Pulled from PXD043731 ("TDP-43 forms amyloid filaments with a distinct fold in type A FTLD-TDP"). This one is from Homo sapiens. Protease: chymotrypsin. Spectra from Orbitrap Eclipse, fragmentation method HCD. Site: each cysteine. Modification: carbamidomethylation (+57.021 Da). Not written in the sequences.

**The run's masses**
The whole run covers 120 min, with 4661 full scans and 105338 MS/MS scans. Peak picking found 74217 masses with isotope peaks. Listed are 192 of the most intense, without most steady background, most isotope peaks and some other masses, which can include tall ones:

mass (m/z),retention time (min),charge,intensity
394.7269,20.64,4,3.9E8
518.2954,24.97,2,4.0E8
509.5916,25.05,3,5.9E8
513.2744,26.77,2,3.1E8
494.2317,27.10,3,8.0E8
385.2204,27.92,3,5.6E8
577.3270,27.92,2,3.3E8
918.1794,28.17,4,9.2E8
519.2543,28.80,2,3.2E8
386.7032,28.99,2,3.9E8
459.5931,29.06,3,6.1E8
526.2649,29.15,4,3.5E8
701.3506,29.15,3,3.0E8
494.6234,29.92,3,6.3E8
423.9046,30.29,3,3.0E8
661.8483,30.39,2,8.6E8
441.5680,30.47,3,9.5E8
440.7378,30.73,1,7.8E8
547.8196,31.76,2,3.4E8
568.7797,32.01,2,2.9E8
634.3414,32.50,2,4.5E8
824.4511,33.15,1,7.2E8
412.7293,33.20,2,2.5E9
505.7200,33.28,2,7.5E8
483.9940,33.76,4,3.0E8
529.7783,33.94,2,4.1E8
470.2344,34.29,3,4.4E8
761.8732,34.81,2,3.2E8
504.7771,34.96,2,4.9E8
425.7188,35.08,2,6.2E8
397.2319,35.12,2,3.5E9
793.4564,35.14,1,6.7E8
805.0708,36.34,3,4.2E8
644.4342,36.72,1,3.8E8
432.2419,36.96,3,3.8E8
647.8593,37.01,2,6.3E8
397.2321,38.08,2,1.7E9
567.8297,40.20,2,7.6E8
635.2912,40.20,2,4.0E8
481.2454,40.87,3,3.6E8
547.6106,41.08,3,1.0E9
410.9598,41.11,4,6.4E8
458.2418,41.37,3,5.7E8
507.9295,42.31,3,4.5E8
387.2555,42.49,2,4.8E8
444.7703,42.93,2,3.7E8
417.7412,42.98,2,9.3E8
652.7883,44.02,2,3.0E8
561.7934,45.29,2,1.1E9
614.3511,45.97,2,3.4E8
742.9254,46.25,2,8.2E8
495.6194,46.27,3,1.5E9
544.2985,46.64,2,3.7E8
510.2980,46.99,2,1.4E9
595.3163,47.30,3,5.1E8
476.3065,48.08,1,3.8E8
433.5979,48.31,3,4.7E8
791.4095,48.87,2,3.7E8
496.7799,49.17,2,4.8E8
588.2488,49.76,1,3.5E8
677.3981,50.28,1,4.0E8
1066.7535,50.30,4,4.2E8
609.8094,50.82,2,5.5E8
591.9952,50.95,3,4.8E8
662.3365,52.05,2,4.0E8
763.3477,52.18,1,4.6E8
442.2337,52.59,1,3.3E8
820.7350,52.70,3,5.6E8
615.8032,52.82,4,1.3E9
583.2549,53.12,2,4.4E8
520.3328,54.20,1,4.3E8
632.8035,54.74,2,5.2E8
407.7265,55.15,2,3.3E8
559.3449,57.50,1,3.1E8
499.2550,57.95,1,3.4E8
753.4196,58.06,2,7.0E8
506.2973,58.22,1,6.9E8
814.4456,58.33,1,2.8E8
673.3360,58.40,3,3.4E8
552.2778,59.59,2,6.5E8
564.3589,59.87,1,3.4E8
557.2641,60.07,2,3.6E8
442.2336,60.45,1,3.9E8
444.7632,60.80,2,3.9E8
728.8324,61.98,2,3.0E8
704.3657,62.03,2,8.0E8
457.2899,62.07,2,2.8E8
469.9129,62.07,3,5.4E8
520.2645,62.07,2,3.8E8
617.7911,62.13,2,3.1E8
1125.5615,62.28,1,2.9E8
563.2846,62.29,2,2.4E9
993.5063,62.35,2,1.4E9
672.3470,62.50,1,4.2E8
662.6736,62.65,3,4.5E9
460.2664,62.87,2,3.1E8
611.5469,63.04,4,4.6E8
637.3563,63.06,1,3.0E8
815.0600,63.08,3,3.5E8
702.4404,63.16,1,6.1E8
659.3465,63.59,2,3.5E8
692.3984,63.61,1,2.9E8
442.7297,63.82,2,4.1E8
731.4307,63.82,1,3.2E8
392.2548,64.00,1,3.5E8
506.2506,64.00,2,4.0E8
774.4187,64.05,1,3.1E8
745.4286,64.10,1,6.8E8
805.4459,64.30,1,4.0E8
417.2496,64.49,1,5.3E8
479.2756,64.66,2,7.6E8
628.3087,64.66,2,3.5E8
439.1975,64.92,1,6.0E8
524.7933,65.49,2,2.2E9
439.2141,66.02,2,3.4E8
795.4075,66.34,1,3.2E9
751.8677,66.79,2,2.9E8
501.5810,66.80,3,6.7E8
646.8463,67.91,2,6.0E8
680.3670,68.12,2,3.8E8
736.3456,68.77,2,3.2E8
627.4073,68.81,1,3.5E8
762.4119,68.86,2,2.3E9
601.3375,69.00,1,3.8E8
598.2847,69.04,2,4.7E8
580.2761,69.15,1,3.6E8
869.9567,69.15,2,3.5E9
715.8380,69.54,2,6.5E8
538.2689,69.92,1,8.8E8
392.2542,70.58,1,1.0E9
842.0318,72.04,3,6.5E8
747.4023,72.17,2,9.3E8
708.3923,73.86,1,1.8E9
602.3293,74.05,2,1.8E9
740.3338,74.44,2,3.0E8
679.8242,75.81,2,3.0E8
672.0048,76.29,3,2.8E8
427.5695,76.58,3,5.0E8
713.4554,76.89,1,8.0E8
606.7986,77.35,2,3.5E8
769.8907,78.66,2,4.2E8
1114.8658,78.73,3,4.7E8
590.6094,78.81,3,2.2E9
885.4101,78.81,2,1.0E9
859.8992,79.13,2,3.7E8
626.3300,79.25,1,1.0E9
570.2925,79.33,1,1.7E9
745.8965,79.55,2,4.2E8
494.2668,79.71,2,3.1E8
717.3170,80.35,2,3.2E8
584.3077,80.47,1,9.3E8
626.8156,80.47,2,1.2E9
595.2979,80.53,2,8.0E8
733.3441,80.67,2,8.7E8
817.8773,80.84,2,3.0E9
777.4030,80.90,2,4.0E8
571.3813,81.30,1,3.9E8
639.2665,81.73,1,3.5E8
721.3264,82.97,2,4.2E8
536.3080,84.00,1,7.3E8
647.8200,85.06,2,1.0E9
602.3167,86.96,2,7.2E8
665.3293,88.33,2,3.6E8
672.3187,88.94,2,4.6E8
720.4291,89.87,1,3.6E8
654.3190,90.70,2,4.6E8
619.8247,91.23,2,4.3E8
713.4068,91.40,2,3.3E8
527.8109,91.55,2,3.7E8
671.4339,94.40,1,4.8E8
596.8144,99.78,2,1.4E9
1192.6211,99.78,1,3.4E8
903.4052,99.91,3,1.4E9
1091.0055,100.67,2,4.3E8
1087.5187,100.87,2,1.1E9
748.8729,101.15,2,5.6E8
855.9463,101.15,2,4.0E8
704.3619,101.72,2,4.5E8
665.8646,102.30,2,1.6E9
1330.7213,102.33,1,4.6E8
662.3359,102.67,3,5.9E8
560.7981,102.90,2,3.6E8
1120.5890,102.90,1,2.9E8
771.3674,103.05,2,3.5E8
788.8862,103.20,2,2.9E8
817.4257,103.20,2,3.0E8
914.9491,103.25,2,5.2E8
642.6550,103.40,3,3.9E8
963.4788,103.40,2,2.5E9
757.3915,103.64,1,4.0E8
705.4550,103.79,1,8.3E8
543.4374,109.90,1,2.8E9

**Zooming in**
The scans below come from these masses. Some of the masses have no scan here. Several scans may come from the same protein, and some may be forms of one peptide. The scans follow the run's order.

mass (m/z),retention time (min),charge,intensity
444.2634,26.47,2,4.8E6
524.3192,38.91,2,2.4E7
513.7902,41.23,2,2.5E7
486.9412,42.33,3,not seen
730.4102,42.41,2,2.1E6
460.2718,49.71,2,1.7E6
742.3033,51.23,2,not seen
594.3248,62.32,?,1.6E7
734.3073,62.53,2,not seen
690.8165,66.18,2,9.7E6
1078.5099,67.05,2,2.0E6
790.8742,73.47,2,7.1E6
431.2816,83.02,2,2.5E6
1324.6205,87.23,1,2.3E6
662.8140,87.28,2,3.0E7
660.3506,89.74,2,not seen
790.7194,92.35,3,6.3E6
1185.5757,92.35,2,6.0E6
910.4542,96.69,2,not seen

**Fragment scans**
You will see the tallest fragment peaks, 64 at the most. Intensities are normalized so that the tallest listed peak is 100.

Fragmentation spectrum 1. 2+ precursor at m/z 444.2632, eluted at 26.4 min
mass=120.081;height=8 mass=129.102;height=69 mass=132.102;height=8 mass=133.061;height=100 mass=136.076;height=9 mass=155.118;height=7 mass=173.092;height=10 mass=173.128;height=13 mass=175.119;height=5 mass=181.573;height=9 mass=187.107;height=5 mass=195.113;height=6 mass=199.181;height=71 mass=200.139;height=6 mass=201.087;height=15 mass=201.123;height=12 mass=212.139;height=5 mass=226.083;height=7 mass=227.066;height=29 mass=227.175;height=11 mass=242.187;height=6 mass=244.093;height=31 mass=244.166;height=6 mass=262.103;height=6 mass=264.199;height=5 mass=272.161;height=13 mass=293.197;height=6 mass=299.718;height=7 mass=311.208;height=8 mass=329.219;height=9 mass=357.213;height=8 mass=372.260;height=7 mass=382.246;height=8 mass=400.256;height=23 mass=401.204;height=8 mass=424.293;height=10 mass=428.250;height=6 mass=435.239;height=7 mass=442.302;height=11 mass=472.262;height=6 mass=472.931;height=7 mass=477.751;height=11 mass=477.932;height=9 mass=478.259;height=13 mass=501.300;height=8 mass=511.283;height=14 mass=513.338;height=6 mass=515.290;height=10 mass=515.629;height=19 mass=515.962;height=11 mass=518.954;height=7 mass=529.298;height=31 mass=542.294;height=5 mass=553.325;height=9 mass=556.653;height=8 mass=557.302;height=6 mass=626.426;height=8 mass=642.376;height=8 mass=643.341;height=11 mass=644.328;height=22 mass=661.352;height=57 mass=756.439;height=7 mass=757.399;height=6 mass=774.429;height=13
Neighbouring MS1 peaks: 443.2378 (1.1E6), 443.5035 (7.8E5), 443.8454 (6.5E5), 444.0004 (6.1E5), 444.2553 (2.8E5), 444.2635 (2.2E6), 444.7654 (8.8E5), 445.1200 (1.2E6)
Fragment matches:
133.061 → y1
199.181 → a2
661.352 → y6
244.093 → y2-H2O
400.256 → internal KSIA
644.328 → y6-NH3
201.087 → internal AE
272.161 → internal SIA
774.429 → y7
173.128 → internal SI-CO
201.123 → internal SI
643.341 → y6-H2O
442.302 → b4
227.175 → b2
424.293 → b4-H2O
173.092 → internal AE-CO
329.219 → internal IKS
626.426 → b6
311.208 → internal IKS-H2O
401.204 → internal SIAE
242.187 → internal IK
262.103 → y2
Hits:
- LIKSIAEN: high
From: Thiol S-methyltransferase TMT1A (TMT1A, Q9H8H3)

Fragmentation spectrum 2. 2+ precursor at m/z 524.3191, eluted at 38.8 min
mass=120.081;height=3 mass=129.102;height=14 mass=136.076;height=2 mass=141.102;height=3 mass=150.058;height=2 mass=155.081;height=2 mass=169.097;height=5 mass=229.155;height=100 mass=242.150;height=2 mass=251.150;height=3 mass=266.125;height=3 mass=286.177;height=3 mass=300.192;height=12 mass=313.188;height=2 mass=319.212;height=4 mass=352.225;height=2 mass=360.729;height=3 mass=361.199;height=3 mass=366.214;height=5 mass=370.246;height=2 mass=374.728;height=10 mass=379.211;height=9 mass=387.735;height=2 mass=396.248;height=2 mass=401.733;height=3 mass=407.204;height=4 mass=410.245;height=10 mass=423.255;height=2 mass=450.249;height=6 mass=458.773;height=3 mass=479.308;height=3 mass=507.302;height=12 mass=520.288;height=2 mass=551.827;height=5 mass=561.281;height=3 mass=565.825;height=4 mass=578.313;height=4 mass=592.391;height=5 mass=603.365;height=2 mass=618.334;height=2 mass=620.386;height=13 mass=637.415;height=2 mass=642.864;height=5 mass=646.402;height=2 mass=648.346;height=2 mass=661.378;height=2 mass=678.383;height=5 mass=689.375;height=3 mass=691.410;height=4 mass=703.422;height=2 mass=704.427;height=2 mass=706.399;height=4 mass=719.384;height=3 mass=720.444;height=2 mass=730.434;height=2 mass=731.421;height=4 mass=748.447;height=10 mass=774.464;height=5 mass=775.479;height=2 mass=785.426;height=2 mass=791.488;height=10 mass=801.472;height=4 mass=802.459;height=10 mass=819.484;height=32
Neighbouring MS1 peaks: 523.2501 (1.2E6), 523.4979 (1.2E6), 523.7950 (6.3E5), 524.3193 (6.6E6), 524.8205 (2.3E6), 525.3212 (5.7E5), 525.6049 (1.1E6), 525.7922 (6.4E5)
Fragment matches:
229.155 → y2
819.484 → b7
620.386 → b5
300.192 → y3
507.302 → b4
374.728 → b6++
791.488 → a7
802.459 → b7-NH3
748.447 → b6
410.245 → b7++
379.211 → internal LQH
450.249 → internal HIQA
169.097 → internal AP
592.391 → a5
366.214 → b6-NH3++
731.421 → b6-NH3
801.472 → b7-H2O
251.150 → internal HI
458.773 → b8++
401.733 → b7-NH3++
141.102 → internal AP-CO
479.308 → a4
266.125 → internal QH
603.365 → b5-NH3
370.246 → b3
242.150 → internal LQ
313.188 → internal IQA
730.434 → b6-H2O
Hits:
- KLQHIQAPL: high
From: Thiol S-methyltransferase TMT1A (TMT1A, Q9H8H3)

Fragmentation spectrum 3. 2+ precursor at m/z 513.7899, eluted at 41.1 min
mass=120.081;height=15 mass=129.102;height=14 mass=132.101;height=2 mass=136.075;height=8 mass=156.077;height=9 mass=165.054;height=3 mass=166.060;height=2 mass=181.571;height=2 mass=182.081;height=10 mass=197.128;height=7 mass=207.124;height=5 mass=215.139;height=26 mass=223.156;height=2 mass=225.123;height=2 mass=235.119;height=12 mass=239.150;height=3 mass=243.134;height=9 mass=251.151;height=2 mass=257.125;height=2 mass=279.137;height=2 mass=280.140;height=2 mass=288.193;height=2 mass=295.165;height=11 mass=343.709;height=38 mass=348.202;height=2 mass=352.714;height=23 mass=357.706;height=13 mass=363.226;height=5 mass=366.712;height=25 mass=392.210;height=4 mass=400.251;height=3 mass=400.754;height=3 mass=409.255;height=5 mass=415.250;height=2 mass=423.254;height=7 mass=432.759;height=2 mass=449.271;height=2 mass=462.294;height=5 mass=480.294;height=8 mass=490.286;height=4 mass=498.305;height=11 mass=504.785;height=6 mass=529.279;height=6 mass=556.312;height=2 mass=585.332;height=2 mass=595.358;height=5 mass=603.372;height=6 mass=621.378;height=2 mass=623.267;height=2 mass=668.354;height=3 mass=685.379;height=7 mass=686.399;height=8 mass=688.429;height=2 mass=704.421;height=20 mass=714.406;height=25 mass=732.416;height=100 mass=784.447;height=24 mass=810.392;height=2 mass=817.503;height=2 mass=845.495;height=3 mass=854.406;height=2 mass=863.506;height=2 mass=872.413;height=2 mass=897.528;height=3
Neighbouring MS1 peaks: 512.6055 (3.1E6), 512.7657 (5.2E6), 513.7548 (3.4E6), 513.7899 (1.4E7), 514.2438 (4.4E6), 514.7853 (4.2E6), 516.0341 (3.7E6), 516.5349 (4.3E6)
Fragment matches:
732.416 → b6
215.139 → a2
366.712 → b6++
714.406 → b6-H2O
784.447 → y6
704.421 → a6
357.706 → b6-H2O++
235.119 → internal PH
498.305 → b4
295.165 → y2
182.081 → y1
243.134 → b2
136.075 → imm. Y
480.294 → b4-H2O
685.379 → y5
423.254 → b7++
504.785 → precursor-H2O++
529.279 → y4
207.124 → internal PH-CO
595.358 → b5
490.286 → internal VRPH
897.528 → y7
668.354 → y5-NH3
845.495 → b7
225.123 → b2-H2O
449.271 → y7++
348.202 → internal PHI
817.503 → a7
251.151 → internal HI
223.156 → internal HI-CO
Hits:
- ELVRPHIY: high
From: Thiol S-methyltransferase TMT1A (TMT1A, Q9H8H3)

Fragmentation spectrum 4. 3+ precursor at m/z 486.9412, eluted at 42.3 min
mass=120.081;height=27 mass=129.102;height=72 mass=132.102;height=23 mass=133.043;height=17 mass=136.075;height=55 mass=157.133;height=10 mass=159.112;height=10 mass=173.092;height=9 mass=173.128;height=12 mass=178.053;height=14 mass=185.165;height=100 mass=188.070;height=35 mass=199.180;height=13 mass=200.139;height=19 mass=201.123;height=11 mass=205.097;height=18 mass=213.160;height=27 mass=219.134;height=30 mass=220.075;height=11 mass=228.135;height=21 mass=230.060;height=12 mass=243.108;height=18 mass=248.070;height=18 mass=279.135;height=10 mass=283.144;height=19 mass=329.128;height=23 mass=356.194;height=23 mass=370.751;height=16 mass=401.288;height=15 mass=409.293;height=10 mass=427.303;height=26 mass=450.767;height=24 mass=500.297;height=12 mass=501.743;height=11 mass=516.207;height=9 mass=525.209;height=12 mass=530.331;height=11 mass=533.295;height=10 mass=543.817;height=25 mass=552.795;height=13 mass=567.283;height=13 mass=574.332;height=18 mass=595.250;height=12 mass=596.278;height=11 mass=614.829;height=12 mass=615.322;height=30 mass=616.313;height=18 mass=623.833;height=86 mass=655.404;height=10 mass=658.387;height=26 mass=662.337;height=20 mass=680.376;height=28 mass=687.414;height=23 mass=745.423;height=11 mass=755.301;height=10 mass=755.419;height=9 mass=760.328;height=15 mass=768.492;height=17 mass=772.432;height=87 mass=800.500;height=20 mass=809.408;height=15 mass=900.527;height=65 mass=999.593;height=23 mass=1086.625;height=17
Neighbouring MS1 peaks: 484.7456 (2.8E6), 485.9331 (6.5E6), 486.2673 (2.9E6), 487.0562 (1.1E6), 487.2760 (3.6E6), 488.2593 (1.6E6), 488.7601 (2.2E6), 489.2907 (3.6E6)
Fragment matches:
185.165 → a2
772.432 → y6
623.833 → y10++
900.527 → y7
615.322 → y10-NH3++
680.376 → y11++
213.160 → b2
658.387 → y5
543.817 → y9++
450.767 → y7++
999.593 → y8
132.102 → y1
243.108 → internal NQ
248.070 → internal CS
1086.625 → y9
133.043 → imm. C(cam)
401.288 → y3
500.297 → y8++
614.829 → y10-H2O++
230.060 → internal CS-H2O
530.331 → y4
220.075 → internal CS-CO
Hits:
- VLCSVKNQERIL: high
From: Thiol S-methyltransferase TMT1A (TMT1A, Q9H8H3)

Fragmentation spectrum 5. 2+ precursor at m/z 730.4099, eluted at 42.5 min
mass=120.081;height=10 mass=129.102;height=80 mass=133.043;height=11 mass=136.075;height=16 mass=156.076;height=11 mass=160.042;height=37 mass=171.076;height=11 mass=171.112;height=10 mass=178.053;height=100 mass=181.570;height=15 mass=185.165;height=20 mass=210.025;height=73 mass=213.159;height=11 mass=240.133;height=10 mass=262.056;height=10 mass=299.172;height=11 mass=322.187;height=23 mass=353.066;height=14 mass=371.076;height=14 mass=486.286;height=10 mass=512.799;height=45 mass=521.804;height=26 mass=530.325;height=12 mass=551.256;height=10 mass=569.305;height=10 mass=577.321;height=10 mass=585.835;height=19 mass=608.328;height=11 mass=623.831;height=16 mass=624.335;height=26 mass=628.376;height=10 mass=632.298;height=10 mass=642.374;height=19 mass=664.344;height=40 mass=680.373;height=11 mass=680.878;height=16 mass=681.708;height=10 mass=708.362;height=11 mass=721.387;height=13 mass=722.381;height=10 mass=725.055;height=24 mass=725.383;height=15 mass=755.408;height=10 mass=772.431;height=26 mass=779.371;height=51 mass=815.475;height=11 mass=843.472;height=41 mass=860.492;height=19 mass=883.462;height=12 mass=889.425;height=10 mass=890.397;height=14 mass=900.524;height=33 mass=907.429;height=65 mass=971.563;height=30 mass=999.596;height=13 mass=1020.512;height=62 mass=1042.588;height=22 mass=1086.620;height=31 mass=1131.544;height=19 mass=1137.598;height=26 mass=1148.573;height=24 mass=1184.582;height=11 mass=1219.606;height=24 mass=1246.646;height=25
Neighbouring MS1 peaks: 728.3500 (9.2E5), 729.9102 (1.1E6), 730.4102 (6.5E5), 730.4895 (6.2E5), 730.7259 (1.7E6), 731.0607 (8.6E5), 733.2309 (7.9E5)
Fragment matches:
900.524 → y7
1086.620 → y9
624.335 → y10++ isotope
772.431 → y6
1246.646 → y10
185.165 → a2
680.878 → y11++ isotope
623.831 → y10++
721.387 → precursor-NH3++
999.596 → y8
530.325 → y4
133.043 → imm. C(cam)
213.159 → b2
680.373 → y11++
755.408 → y6-NH3
Hits:
- VLCSVKNQERIL selected as M+1: high
From: Thiol S-methyltransferase TMT1A (TMT1A, Q9H8H3)

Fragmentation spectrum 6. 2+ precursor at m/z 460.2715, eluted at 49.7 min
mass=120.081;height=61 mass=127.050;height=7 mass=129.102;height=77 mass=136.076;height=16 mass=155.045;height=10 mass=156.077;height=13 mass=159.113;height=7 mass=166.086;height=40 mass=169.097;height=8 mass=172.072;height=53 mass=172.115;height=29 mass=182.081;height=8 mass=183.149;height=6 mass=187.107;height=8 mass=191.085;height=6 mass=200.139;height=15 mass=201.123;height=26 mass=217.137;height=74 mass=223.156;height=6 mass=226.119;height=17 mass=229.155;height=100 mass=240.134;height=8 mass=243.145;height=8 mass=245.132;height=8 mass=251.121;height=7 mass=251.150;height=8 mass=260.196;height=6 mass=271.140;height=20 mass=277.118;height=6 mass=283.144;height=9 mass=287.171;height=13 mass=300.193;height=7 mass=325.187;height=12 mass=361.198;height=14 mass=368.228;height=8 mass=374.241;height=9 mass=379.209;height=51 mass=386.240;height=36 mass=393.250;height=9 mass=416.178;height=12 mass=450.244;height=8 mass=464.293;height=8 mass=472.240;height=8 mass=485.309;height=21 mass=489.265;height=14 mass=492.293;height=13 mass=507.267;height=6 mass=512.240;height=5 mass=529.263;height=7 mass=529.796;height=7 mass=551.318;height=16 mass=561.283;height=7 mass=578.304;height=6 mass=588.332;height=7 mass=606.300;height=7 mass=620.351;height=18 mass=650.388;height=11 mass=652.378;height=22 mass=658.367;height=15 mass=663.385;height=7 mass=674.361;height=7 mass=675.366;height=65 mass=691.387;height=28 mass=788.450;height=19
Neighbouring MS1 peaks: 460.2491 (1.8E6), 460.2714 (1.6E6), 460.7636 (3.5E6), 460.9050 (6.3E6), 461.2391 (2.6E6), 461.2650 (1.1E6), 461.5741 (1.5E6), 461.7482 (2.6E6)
Relative to scan 2, the neutral mass is about 128.10 Da lighter. The peaks in common include that scan's y2 and y3. Shifted by that mass: scan 2's b4 to 379.209 (b3 here), b5 to 492.293 (b4 here), b6 to 620.351 (b5 here), b7 to 691.387 (b6 here).
Fragment matches:
229.155 → y2
379.209 → b3
691.387 → b6
788.450 → b7
620.351 → b5
361.198 → b3-H2O
492.293 → b4
450.244 → internal HIQA
674.361 → b6-NH3
300.193 → y3
507.267 → internal QHIQ
Hits:
- LQHIQAPL: high
From: Thiol S-methyltransferase TMT1A (TMT1A, Q9H8H3)

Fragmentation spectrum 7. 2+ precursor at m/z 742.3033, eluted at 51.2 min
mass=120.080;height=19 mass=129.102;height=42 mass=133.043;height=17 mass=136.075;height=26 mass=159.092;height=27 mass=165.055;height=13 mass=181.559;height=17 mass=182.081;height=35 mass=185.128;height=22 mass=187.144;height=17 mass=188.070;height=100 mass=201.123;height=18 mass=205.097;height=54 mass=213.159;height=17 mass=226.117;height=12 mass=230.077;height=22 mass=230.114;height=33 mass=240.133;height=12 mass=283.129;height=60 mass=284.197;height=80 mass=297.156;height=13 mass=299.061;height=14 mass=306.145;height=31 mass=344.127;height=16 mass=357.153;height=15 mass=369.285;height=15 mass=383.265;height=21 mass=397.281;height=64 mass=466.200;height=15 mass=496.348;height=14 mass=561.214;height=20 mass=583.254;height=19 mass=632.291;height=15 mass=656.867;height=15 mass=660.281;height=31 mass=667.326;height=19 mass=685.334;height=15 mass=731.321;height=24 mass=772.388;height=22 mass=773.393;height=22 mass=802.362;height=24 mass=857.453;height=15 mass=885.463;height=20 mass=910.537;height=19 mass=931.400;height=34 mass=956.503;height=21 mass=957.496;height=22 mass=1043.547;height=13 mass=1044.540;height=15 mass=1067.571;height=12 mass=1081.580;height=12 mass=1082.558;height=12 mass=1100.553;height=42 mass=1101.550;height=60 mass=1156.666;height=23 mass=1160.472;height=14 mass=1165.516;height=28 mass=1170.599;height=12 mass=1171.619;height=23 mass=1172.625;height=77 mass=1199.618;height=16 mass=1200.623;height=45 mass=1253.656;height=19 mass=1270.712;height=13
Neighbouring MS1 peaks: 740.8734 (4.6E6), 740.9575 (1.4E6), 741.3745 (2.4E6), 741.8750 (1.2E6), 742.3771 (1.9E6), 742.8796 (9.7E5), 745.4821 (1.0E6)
Fragment matches:
205.097 → y1
931.400 → b8
306.145 → y2
660.281 → b5
159.092 → imm. W
731.321 → b6
802.362 → b7
561.214 → b4
120.080 → imm. F
133.043 → imm. C(cam)
632.291 → a5
357.153 → b6-H2O++
466.200 → b8++
Hits:
- FM[Oxidation]EHVAAECSTW: high
From: Thiol S-methyltransferase TMT1A (TMT1A, Q9H8H3)

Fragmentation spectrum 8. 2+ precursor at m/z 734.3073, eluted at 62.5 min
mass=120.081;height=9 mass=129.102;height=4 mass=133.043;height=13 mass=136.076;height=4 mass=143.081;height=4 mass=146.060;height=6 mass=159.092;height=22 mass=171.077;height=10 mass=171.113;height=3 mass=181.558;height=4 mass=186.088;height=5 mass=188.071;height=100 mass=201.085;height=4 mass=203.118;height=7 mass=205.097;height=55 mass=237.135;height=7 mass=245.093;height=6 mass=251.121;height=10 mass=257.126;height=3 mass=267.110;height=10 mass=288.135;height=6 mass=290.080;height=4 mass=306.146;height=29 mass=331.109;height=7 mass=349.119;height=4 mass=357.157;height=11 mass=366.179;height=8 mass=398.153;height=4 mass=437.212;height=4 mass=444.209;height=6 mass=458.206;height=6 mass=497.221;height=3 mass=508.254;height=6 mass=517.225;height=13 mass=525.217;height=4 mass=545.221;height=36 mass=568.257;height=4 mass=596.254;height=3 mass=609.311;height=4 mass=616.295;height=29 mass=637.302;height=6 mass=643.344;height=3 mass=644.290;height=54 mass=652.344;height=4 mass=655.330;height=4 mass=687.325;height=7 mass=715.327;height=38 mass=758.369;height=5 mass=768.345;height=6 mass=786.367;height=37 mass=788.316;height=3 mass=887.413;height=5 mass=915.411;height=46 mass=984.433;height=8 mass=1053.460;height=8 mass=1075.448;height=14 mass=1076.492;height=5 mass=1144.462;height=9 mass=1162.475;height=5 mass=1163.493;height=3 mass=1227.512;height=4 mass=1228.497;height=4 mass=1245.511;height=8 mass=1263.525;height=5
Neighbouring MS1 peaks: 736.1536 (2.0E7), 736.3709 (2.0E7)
Relative to scan 7, this peptide measures about 15.99 Da lighter. Shared peaks include that scan's y1 and y2. Moved by the same mass: that scan's b4 to 545.221, b5 to 644.290, b6 to 715.327, b7 to 786.367, b8 to 915.411.
Fragment matches:
205.097 → y1
644.290 → b5
915.411 → b8
715.327 → b6
786.367 → b7
545.221 → b4
306.146 → y2
616.295 → a5
159.092 → imm. W
1075.448 → b9
133.043 → imm. C(cam)
517.225 → a4
267.110 → internal EH
251.121 → a2
1144.462 → b10-H2O
120.081 → imm. F
366.179 → internal EHV
1245.511 → b11-H2O
237.135 → internal HV
331.109 → internal CST-H2O
458.206 → b8++
768.345 → b7-H2O
288.135 → y2-H2O
887.413 → a8
1162.475 → b10
1263.525 → b11
758.369 → a7
290.080 → internal EC
143.081 → internal AA
398.153 → internal MEH
349.119 → internal CST
497.221 → internal MEHV
171.113 → internal VA
Hits:
- FMEHVAAECSTW: high
From: Thiol S-methyltransferase TMT1A (TMT1A, Q9H8H3)

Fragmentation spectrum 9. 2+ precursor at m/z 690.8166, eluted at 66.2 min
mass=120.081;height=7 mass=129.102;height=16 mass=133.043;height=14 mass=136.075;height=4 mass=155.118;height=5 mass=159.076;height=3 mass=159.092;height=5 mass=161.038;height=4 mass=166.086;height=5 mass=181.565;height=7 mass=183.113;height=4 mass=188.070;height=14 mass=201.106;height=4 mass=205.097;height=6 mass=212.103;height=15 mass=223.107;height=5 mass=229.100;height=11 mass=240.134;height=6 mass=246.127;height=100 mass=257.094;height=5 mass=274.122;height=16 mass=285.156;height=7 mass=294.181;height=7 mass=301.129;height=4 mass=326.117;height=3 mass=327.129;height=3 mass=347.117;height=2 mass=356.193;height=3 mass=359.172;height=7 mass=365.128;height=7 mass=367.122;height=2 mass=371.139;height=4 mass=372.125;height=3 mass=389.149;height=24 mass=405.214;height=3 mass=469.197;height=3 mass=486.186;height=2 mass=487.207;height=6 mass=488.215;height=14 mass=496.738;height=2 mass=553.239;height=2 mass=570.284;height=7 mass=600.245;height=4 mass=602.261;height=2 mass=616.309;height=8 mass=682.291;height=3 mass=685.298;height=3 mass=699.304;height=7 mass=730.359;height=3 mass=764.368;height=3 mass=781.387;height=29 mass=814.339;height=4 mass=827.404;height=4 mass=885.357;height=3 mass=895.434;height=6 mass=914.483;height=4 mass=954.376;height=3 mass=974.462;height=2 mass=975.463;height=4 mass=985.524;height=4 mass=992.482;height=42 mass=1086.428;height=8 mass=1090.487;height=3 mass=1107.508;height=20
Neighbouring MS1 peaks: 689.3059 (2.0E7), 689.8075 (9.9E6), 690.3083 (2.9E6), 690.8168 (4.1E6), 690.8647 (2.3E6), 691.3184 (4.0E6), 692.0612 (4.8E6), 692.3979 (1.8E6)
Fragment matches:
246.127 → a2
992.482 → y8
781.387 → y6
389.149 → b3
1107.508 → y9
274.122 → b2
212.103 → internal PN
133.043 → a1
488.215 → internal PNFE
616.309 → internal PNFEK
294.181 → y2
120.081 → imm. F
359.172 → internal PNF
895.434 → y7
166.086 → y1
371.139 → b3-H2O
600.245 → b5
975.463 → y8-NH3
405.214 → y3-H2O
1090.487 → y9-NH3
327.129 → internal DPN
764.368 → y6-NH3
Hits:
- CIDPNPNFEKF: high
From: Thiol S-methyltransferase TMT1A (TMT1A, Q9H8H3)

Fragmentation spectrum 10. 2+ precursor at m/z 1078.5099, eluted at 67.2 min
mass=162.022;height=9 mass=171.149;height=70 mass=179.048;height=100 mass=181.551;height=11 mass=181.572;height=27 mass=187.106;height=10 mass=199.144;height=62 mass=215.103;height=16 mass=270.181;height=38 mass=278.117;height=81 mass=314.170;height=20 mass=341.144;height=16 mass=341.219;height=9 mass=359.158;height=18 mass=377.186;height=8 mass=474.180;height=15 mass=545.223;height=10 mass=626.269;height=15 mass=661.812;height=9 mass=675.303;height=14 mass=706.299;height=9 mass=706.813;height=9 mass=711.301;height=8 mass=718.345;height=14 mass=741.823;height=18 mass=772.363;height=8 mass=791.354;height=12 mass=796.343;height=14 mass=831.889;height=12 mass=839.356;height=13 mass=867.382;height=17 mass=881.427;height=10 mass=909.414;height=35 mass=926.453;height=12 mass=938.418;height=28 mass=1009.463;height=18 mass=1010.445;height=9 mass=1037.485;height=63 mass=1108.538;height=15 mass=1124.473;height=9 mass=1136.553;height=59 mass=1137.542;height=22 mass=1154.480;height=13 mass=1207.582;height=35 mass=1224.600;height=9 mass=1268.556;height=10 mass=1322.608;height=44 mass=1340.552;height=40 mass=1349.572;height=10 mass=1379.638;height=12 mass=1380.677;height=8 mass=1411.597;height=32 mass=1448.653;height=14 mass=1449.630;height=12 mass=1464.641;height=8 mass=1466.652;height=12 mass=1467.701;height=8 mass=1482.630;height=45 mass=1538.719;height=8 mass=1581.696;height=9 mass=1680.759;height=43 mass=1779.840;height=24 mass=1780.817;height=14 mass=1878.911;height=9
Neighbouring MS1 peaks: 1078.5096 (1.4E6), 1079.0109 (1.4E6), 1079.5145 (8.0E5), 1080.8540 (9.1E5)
Fragment matches:
179.048 → y1
278.117 → y2
171.149 → a2
1037.485 → b10
199.144 → b2
1136.553 → b11
1322.608 → b13
1680.759 → b17
270.181 → b3
909.414 → b9
1207.582 → b12
1779.840 → b18
314.170 → internal VDV
359.158 → internal DGSV
215.103 → internal VD
1448.653 → b15-H2O
1466.652 → b15
1449.630 → b15-NH3
831.889 → b17-H2O++
1379.638 → b14
881.427 → b18-H2O++
187.106 → internal SV
661.812 → b13++
1878.911 → b19
341.219 → b4
377.186 → y3
772.363 → b8
Hits:
- VVAAGENMHQVADGSVDVVVC: high
From: Thiol S-methyltransferase TMT1A (TMT1A, Q9H8H3)

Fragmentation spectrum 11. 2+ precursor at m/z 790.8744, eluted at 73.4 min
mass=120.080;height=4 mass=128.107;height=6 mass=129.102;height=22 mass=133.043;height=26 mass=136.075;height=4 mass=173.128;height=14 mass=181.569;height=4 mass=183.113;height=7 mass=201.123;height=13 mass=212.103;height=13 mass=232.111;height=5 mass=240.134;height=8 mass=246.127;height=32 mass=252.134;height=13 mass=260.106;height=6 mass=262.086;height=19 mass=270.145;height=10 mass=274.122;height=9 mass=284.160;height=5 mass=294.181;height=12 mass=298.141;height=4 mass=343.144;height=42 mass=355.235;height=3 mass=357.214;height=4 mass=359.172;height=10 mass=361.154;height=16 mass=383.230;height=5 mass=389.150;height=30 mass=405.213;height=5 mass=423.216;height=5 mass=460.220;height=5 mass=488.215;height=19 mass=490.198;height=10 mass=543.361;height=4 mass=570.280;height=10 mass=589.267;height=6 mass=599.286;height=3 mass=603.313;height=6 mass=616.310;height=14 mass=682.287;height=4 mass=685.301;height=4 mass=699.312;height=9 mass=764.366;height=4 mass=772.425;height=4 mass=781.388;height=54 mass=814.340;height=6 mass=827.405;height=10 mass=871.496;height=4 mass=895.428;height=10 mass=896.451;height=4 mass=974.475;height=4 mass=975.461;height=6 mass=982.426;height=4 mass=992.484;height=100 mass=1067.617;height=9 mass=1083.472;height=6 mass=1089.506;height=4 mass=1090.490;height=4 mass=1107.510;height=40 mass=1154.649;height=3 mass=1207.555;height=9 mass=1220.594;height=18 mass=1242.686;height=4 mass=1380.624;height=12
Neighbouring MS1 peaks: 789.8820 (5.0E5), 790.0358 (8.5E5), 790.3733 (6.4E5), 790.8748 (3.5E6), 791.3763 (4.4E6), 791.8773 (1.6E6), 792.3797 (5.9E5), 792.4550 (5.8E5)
Compared with scan 9, this peptide measures about 200.12 Da heavier. Shared peaks include scan 9's y2, y6, y7, y8 and y9. Shifted by that mass: scan 9's b3 to 589.267 (b5 here).
Fragment matches:
992.484 → y8
781.388 → y6
343.144 → b3-H2O
1107.510 → y9
246.127 → internal CI-CO
389.150 → internal CID
133.043 → imm. C(cam)
488.215 → internal PNFE
262.086 → internal TC
1220.594 → y10
361.154 → b3
173.128 → a2
616.310 → internal PNFEK
201.123 → b2
212.103 → internal PN
1380.624 → y11
294.181 → y2
359.172 → internal PNF
490.198 → internal TCID
895.428 → y7
274.122 → internal CI
699.312 → internal PNPNFE
183.113 → b2-H2O
975.461 → y8-NH3
589.267 → b5
405.213 → y3-H2O
974.475 → y8-H2O
1090.490 → y9-NH3
120.080 → imm. F
764.366 → y6-NH3
1089.506 → y9-H2O
Hits:
- VTCIDPNPNFEKF: high
From: Thiol S-methyltransferase TMT1A (TMT1A, Q9H8H3)

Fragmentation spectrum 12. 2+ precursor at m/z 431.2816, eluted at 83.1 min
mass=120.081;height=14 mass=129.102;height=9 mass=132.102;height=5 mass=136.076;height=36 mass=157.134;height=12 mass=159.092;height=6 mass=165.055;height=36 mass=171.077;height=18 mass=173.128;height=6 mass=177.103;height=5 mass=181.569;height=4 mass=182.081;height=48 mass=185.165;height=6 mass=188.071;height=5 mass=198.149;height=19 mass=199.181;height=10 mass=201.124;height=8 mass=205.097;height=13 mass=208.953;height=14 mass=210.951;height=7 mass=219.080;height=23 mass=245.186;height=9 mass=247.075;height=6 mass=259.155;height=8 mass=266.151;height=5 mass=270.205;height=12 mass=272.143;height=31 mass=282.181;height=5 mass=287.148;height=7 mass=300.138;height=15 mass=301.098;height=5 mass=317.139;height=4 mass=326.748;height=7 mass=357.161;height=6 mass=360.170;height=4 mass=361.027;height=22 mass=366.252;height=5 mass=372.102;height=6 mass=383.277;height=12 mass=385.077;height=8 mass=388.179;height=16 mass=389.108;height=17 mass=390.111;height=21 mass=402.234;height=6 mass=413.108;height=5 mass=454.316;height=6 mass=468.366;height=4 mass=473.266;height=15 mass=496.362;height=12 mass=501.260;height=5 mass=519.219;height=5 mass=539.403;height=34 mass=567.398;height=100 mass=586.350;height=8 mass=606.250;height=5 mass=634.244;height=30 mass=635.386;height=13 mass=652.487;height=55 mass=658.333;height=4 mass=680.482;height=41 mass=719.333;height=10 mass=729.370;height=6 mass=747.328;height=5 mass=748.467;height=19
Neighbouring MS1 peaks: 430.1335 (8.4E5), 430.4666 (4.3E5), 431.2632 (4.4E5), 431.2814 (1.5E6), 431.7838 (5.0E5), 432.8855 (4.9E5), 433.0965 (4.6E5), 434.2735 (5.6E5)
Fragment matches:
567.398 → b5
652.487 → a6
182.081 → y1
680.482 → b6
136.076 → imm. Y
539.403 → a5
748.467 → y6
635.386 → y5
496.362 → b4
383.277 → b3
199.181 → a2
454.316 → internal LRLA
366.252 → b3-NH3
468.366 → a4
Hits:
- ILRLAIY: high
From: Thiol S-methyltransferase TMT1A (TMT1A, Q9H8H3)

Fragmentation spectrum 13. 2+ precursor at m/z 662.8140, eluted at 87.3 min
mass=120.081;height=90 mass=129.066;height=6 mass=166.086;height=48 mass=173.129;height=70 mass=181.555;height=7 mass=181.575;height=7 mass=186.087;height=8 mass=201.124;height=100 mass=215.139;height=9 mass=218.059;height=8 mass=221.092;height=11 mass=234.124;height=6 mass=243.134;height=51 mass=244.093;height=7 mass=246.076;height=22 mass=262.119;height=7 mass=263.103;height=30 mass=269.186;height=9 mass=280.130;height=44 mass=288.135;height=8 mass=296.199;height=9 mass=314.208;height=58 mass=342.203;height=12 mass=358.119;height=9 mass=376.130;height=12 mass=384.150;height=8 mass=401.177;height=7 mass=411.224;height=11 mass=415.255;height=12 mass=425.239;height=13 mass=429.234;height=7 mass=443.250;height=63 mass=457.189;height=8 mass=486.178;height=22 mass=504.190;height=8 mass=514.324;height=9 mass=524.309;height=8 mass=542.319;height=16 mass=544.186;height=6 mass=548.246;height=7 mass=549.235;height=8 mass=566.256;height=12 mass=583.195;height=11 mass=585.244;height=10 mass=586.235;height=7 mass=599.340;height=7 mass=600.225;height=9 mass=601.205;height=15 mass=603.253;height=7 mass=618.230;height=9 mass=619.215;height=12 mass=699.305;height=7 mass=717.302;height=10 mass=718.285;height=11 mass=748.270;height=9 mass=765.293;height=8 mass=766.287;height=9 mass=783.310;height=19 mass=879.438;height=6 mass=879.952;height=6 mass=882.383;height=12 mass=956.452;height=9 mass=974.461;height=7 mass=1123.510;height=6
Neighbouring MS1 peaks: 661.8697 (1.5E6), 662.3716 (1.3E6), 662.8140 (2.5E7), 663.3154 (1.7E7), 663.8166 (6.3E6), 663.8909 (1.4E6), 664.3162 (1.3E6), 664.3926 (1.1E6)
Fragment matches:
201.124 → b2
120.081 → imm. F
173.129 → a2
443.250 → b4
314.208 → b3
243.134 → internal LE
166.086 → y1
280.130 → y2
263.103 → y2-NH3
783.310 → y8
542.319 → b5
425.239 → b4-H2O
415.255 → a4
342.203 → internal LEV
882.383 → y9
376.130 → internal GCGT
566.256 → y6
215.139 → internal LE-CO
514.324 → a5
956.452 → b10-H2O
296.199 → b3-H2O
766.287 → y8-NH3
549.235 → y6-NH3
765.293 → y8-H2O
218.059 → internal GC
524.309 → b5-H2O
186.087 → internal AN
548.246 → y6-H2O
262.119 → y2-H2O
599.340 → b6
974.461 → b10
129.066 → internal GA
Hits:
- SLLEVGCGTGANF: high
From: Thiol S-methyltransferase TMT1A (TMT1A, Q9H8H3)

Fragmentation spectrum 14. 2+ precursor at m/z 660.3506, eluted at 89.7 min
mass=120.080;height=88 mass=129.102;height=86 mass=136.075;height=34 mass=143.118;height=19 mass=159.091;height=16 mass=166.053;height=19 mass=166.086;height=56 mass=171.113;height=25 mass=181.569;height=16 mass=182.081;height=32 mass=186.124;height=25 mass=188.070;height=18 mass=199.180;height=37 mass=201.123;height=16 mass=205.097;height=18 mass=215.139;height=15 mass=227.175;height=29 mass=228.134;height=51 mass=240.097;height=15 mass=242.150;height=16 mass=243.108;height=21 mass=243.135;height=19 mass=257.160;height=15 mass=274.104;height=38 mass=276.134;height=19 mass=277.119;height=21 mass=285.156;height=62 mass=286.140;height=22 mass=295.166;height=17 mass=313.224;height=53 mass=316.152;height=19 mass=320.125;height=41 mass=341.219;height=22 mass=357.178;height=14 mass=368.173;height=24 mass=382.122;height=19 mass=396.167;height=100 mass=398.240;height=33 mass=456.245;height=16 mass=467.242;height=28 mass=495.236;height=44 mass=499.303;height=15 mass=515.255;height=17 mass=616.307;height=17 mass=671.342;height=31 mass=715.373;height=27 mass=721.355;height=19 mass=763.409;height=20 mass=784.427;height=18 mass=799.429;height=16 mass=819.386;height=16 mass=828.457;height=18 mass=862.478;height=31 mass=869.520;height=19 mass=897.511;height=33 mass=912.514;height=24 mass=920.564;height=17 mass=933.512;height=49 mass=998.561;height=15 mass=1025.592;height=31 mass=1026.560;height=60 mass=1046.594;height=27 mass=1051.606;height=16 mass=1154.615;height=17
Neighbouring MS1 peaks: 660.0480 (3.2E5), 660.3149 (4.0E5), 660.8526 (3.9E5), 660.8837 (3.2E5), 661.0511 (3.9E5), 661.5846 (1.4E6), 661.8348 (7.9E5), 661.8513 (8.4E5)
Fragment matches:
120.080 → imm. F
1026.560 → b10
166.086 → y1
933.512 → y8
274.104 → b3
897.511 → b9
862.478 → y7
1046.594 → y9
277.119 → y2-NH3
763.409 → y6
276.134 → y2-H2O
869.520 → a9
784.427 → b8
1154.615 → b11
998.561 → a10
Hits:
- SGELAVRALEQF: high
From: Very long-chain specific acyl-CoA dehydrogenase, mitochondrial (ACADVL, P49748)

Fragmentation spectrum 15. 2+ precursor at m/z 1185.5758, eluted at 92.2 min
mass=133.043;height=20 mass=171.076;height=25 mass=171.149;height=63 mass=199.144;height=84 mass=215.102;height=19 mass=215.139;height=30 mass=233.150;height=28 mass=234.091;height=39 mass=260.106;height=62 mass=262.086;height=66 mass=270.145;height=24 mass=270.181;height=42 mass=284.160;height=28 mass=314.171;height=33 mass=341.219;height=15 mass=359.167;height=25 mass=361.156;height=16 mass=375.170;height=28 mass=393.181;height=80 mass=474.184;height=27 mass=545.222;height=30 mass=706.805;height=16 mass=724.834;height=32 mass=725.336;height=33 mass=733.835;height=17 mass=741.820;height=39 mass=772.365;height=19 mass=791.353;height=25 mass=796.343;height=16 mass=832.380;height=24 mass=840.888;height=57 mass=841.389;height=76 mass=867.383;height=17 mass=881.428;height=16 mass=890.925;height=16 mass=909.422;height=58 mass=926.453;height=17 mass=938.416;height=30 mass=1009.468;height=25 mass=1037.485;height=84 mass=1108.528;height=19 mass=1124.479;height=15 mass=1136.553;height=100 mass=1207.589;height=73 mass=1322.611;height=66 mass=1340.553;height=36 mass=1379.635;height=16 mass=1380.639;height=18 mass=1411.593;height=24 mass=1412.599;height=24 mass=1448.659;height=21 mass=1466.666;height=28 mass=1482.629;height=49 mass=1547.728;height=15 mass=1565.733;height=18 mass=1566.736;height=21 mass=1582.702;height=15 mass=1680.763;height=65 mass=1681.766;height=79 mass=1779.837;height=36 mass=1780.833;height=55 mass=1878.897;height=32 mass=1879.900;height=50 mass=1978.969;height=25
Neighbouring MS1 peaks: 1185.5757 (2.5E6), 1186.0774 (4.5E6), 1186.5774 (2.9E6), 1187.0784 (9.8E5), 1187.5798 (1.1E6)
Relative to scan 10, this peptide measures about 214.13 Da heavier. Recurring here: scan 10's b11, b12, b13, b14, b15, b17, b18 and b19. Moved by the same mass: scan 10's y1 to 393.181 (y3 here).
Fragment matches:
1136.553 → b11
1037.485 → b10
199.144 → b2
393.181 → y3
1681.766 → b17 isotope
841.389 → b17++ isotope
1207.589 → b12
1322.611 → b13
262.086 → internal CT
1680.763 → b17
171.149 → a2
260.106 → internal VC
909.422 → b9
840.888 → b17++
1780.833 → b18 isotope
1879.900 → b19 isotope
270.181 → b3
234.091 → internal CT-CO
1779.837 → b18
725.336 → b15-H2O++ isotope
314.171 → internal VDV
724.834 → b15-H2O++
1878.897 → b19
215.139 → y2-H2O
375.170 → y3-H2O
233.150 → y2
1466.666 → b15
832.380 → b17-NH3++
1448.659 → b15-H2O
1566.736 → b16 isotope
133.043 → imm. C(cam)
215.102 → internal VD
772.365 → b8
1565.733 → b16
1380.639 → b14 isotope
733.835 → b15++
361.156 → internal VCT
881.428 → a9
1379.635 → b14
341.219 → b4
1547.728 → b16-H2O
Hits:
- VVAAGENMHQVADGSVDVVVCTL: high
From: Thiol S-methyltransferase TMT1A (TMT1A, Q9H8H3)

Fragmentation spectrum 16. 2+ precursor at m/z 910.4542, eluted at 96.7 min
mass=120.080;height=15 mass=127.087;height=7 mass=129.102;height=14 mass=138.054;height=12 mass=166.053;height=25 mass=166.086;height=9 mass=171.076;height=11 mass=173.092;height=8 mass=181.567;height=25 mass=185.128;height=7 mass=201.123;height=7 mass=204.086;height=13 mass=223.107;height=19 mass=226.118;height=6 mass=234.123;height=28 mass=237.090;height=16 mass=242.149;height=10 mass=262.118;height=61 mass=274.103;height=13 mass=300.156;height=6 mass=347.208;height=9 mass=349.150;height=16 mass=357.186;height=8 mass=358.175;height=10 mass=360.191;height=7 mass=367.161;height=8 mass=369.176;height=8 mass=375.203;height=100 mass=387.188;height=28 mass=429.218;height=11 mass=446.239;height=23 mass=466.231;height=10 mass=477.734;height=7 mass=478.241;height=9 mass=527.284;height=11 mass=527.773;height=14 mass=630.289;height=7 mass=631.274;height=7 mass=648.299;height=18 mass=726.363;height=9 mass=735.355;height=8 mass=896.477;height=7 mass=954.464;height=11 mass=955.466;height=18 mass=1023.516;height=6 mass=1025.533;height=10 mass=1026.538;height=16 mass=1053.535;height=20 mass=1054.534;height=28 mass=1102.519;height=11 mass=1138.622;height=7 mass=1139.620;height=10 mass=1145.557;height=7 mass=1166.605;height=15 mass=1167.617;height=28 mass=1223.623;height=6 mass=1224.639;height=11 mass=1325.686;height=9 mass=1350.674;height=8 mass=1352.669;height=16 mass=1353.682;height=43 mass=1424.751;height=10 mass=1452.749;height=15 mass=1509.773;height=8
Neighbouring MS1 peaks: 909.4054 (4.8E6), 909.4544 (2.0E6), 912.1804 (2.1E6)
Fragment matches:
1353.682 → b13 isotope
1167.617 → b11 isotope
1054.534 → b10 isotope
1053.535 → b10
223.107 → y2
955.466 → b9 isotope
1352.669 → b13
1026.538 → a10 isotope
349.150 → y4-H2O
1166.605 → b11
120.080 → imm. F
954.464 → b9
527.284 → b5
466.231 → y5
1139.620 → a11 isotope
1025.533 → a10
166.086 → y1
367.161 → y4
1138.622 → a11
477.734 → b9++
1223.623 → b12
Hits:
- DGVRVPSENVLGEVGSGF selected as M+2: high
From: Very long-chain specific acyl-CoA dehydrogenase, mitochondrial (ACADVL, P49748)

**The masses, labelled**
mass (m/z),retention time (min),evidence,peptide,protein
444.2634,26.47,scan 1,LIKSIAEN,TMT1A
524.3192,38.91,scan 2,KLQHIQAPL,TMT1A
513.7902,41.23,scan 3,ELVRPHIY,TMT1A
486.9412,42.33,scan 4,VLCSVKNQERIL,TMT1A
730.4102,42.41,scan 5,VLCSVKNQERIL selected as M+1,TMT1A
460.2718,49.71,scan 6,LQHIQAPL,TMT1A
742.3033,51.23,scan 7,FM[Oxidation]EHVAAECSTW,TMT1A
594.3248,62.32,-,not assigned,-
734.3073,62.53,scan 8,FMEHVAAECSTW,TMT1A
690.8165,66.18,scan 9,CIDPNPNFEKF,TMT1A
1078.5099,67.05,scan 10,VVAAGENMHQVADGSVDVVVC,TMT1A
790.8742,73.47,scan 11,VTCIDPNPNFEKF,TMT1A
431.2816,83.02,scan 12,ILRLAIY,TMT1A
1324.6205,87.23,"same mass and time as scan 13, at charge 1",SLLEVGCGTGANF,TMT1A
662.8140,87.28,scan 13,SLLEVGCGTGANF,TMT1A
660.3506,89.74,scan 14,SGELAVRALEQF,ACADVL
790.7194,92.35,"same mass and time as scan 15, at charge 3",VVAAGENMHQVADGSVDVVVCTL,TMT1A
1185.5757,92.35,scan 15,VVAAGENMHQVADGSVDVVVCTL,TMT1A
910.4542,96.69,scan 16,DGVRVPSENVLGEVGSGF selected as M+2,ACADVL

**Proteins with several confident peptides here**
- Scans 1, 2, 3, 4, 5, 6, 7, 8, 9, 10, 11, 12, 13 and 15: 12 peptides of Thiol S-methyltransferase TMT1A (TMT1A, Q9H8H3). These scans cover residues 7-13, 73-85, 94-114, 123-157, 172-183, 221-229 and 232-239 of its 244 residues.
- Scans 14 and 16: 2 peptides of Very long-chain specific acyl-CoA dehydrogenase, mitochondrial (ACADVL, P49748). These scans cover residues 313-330 and 532-543 of its 655 residues.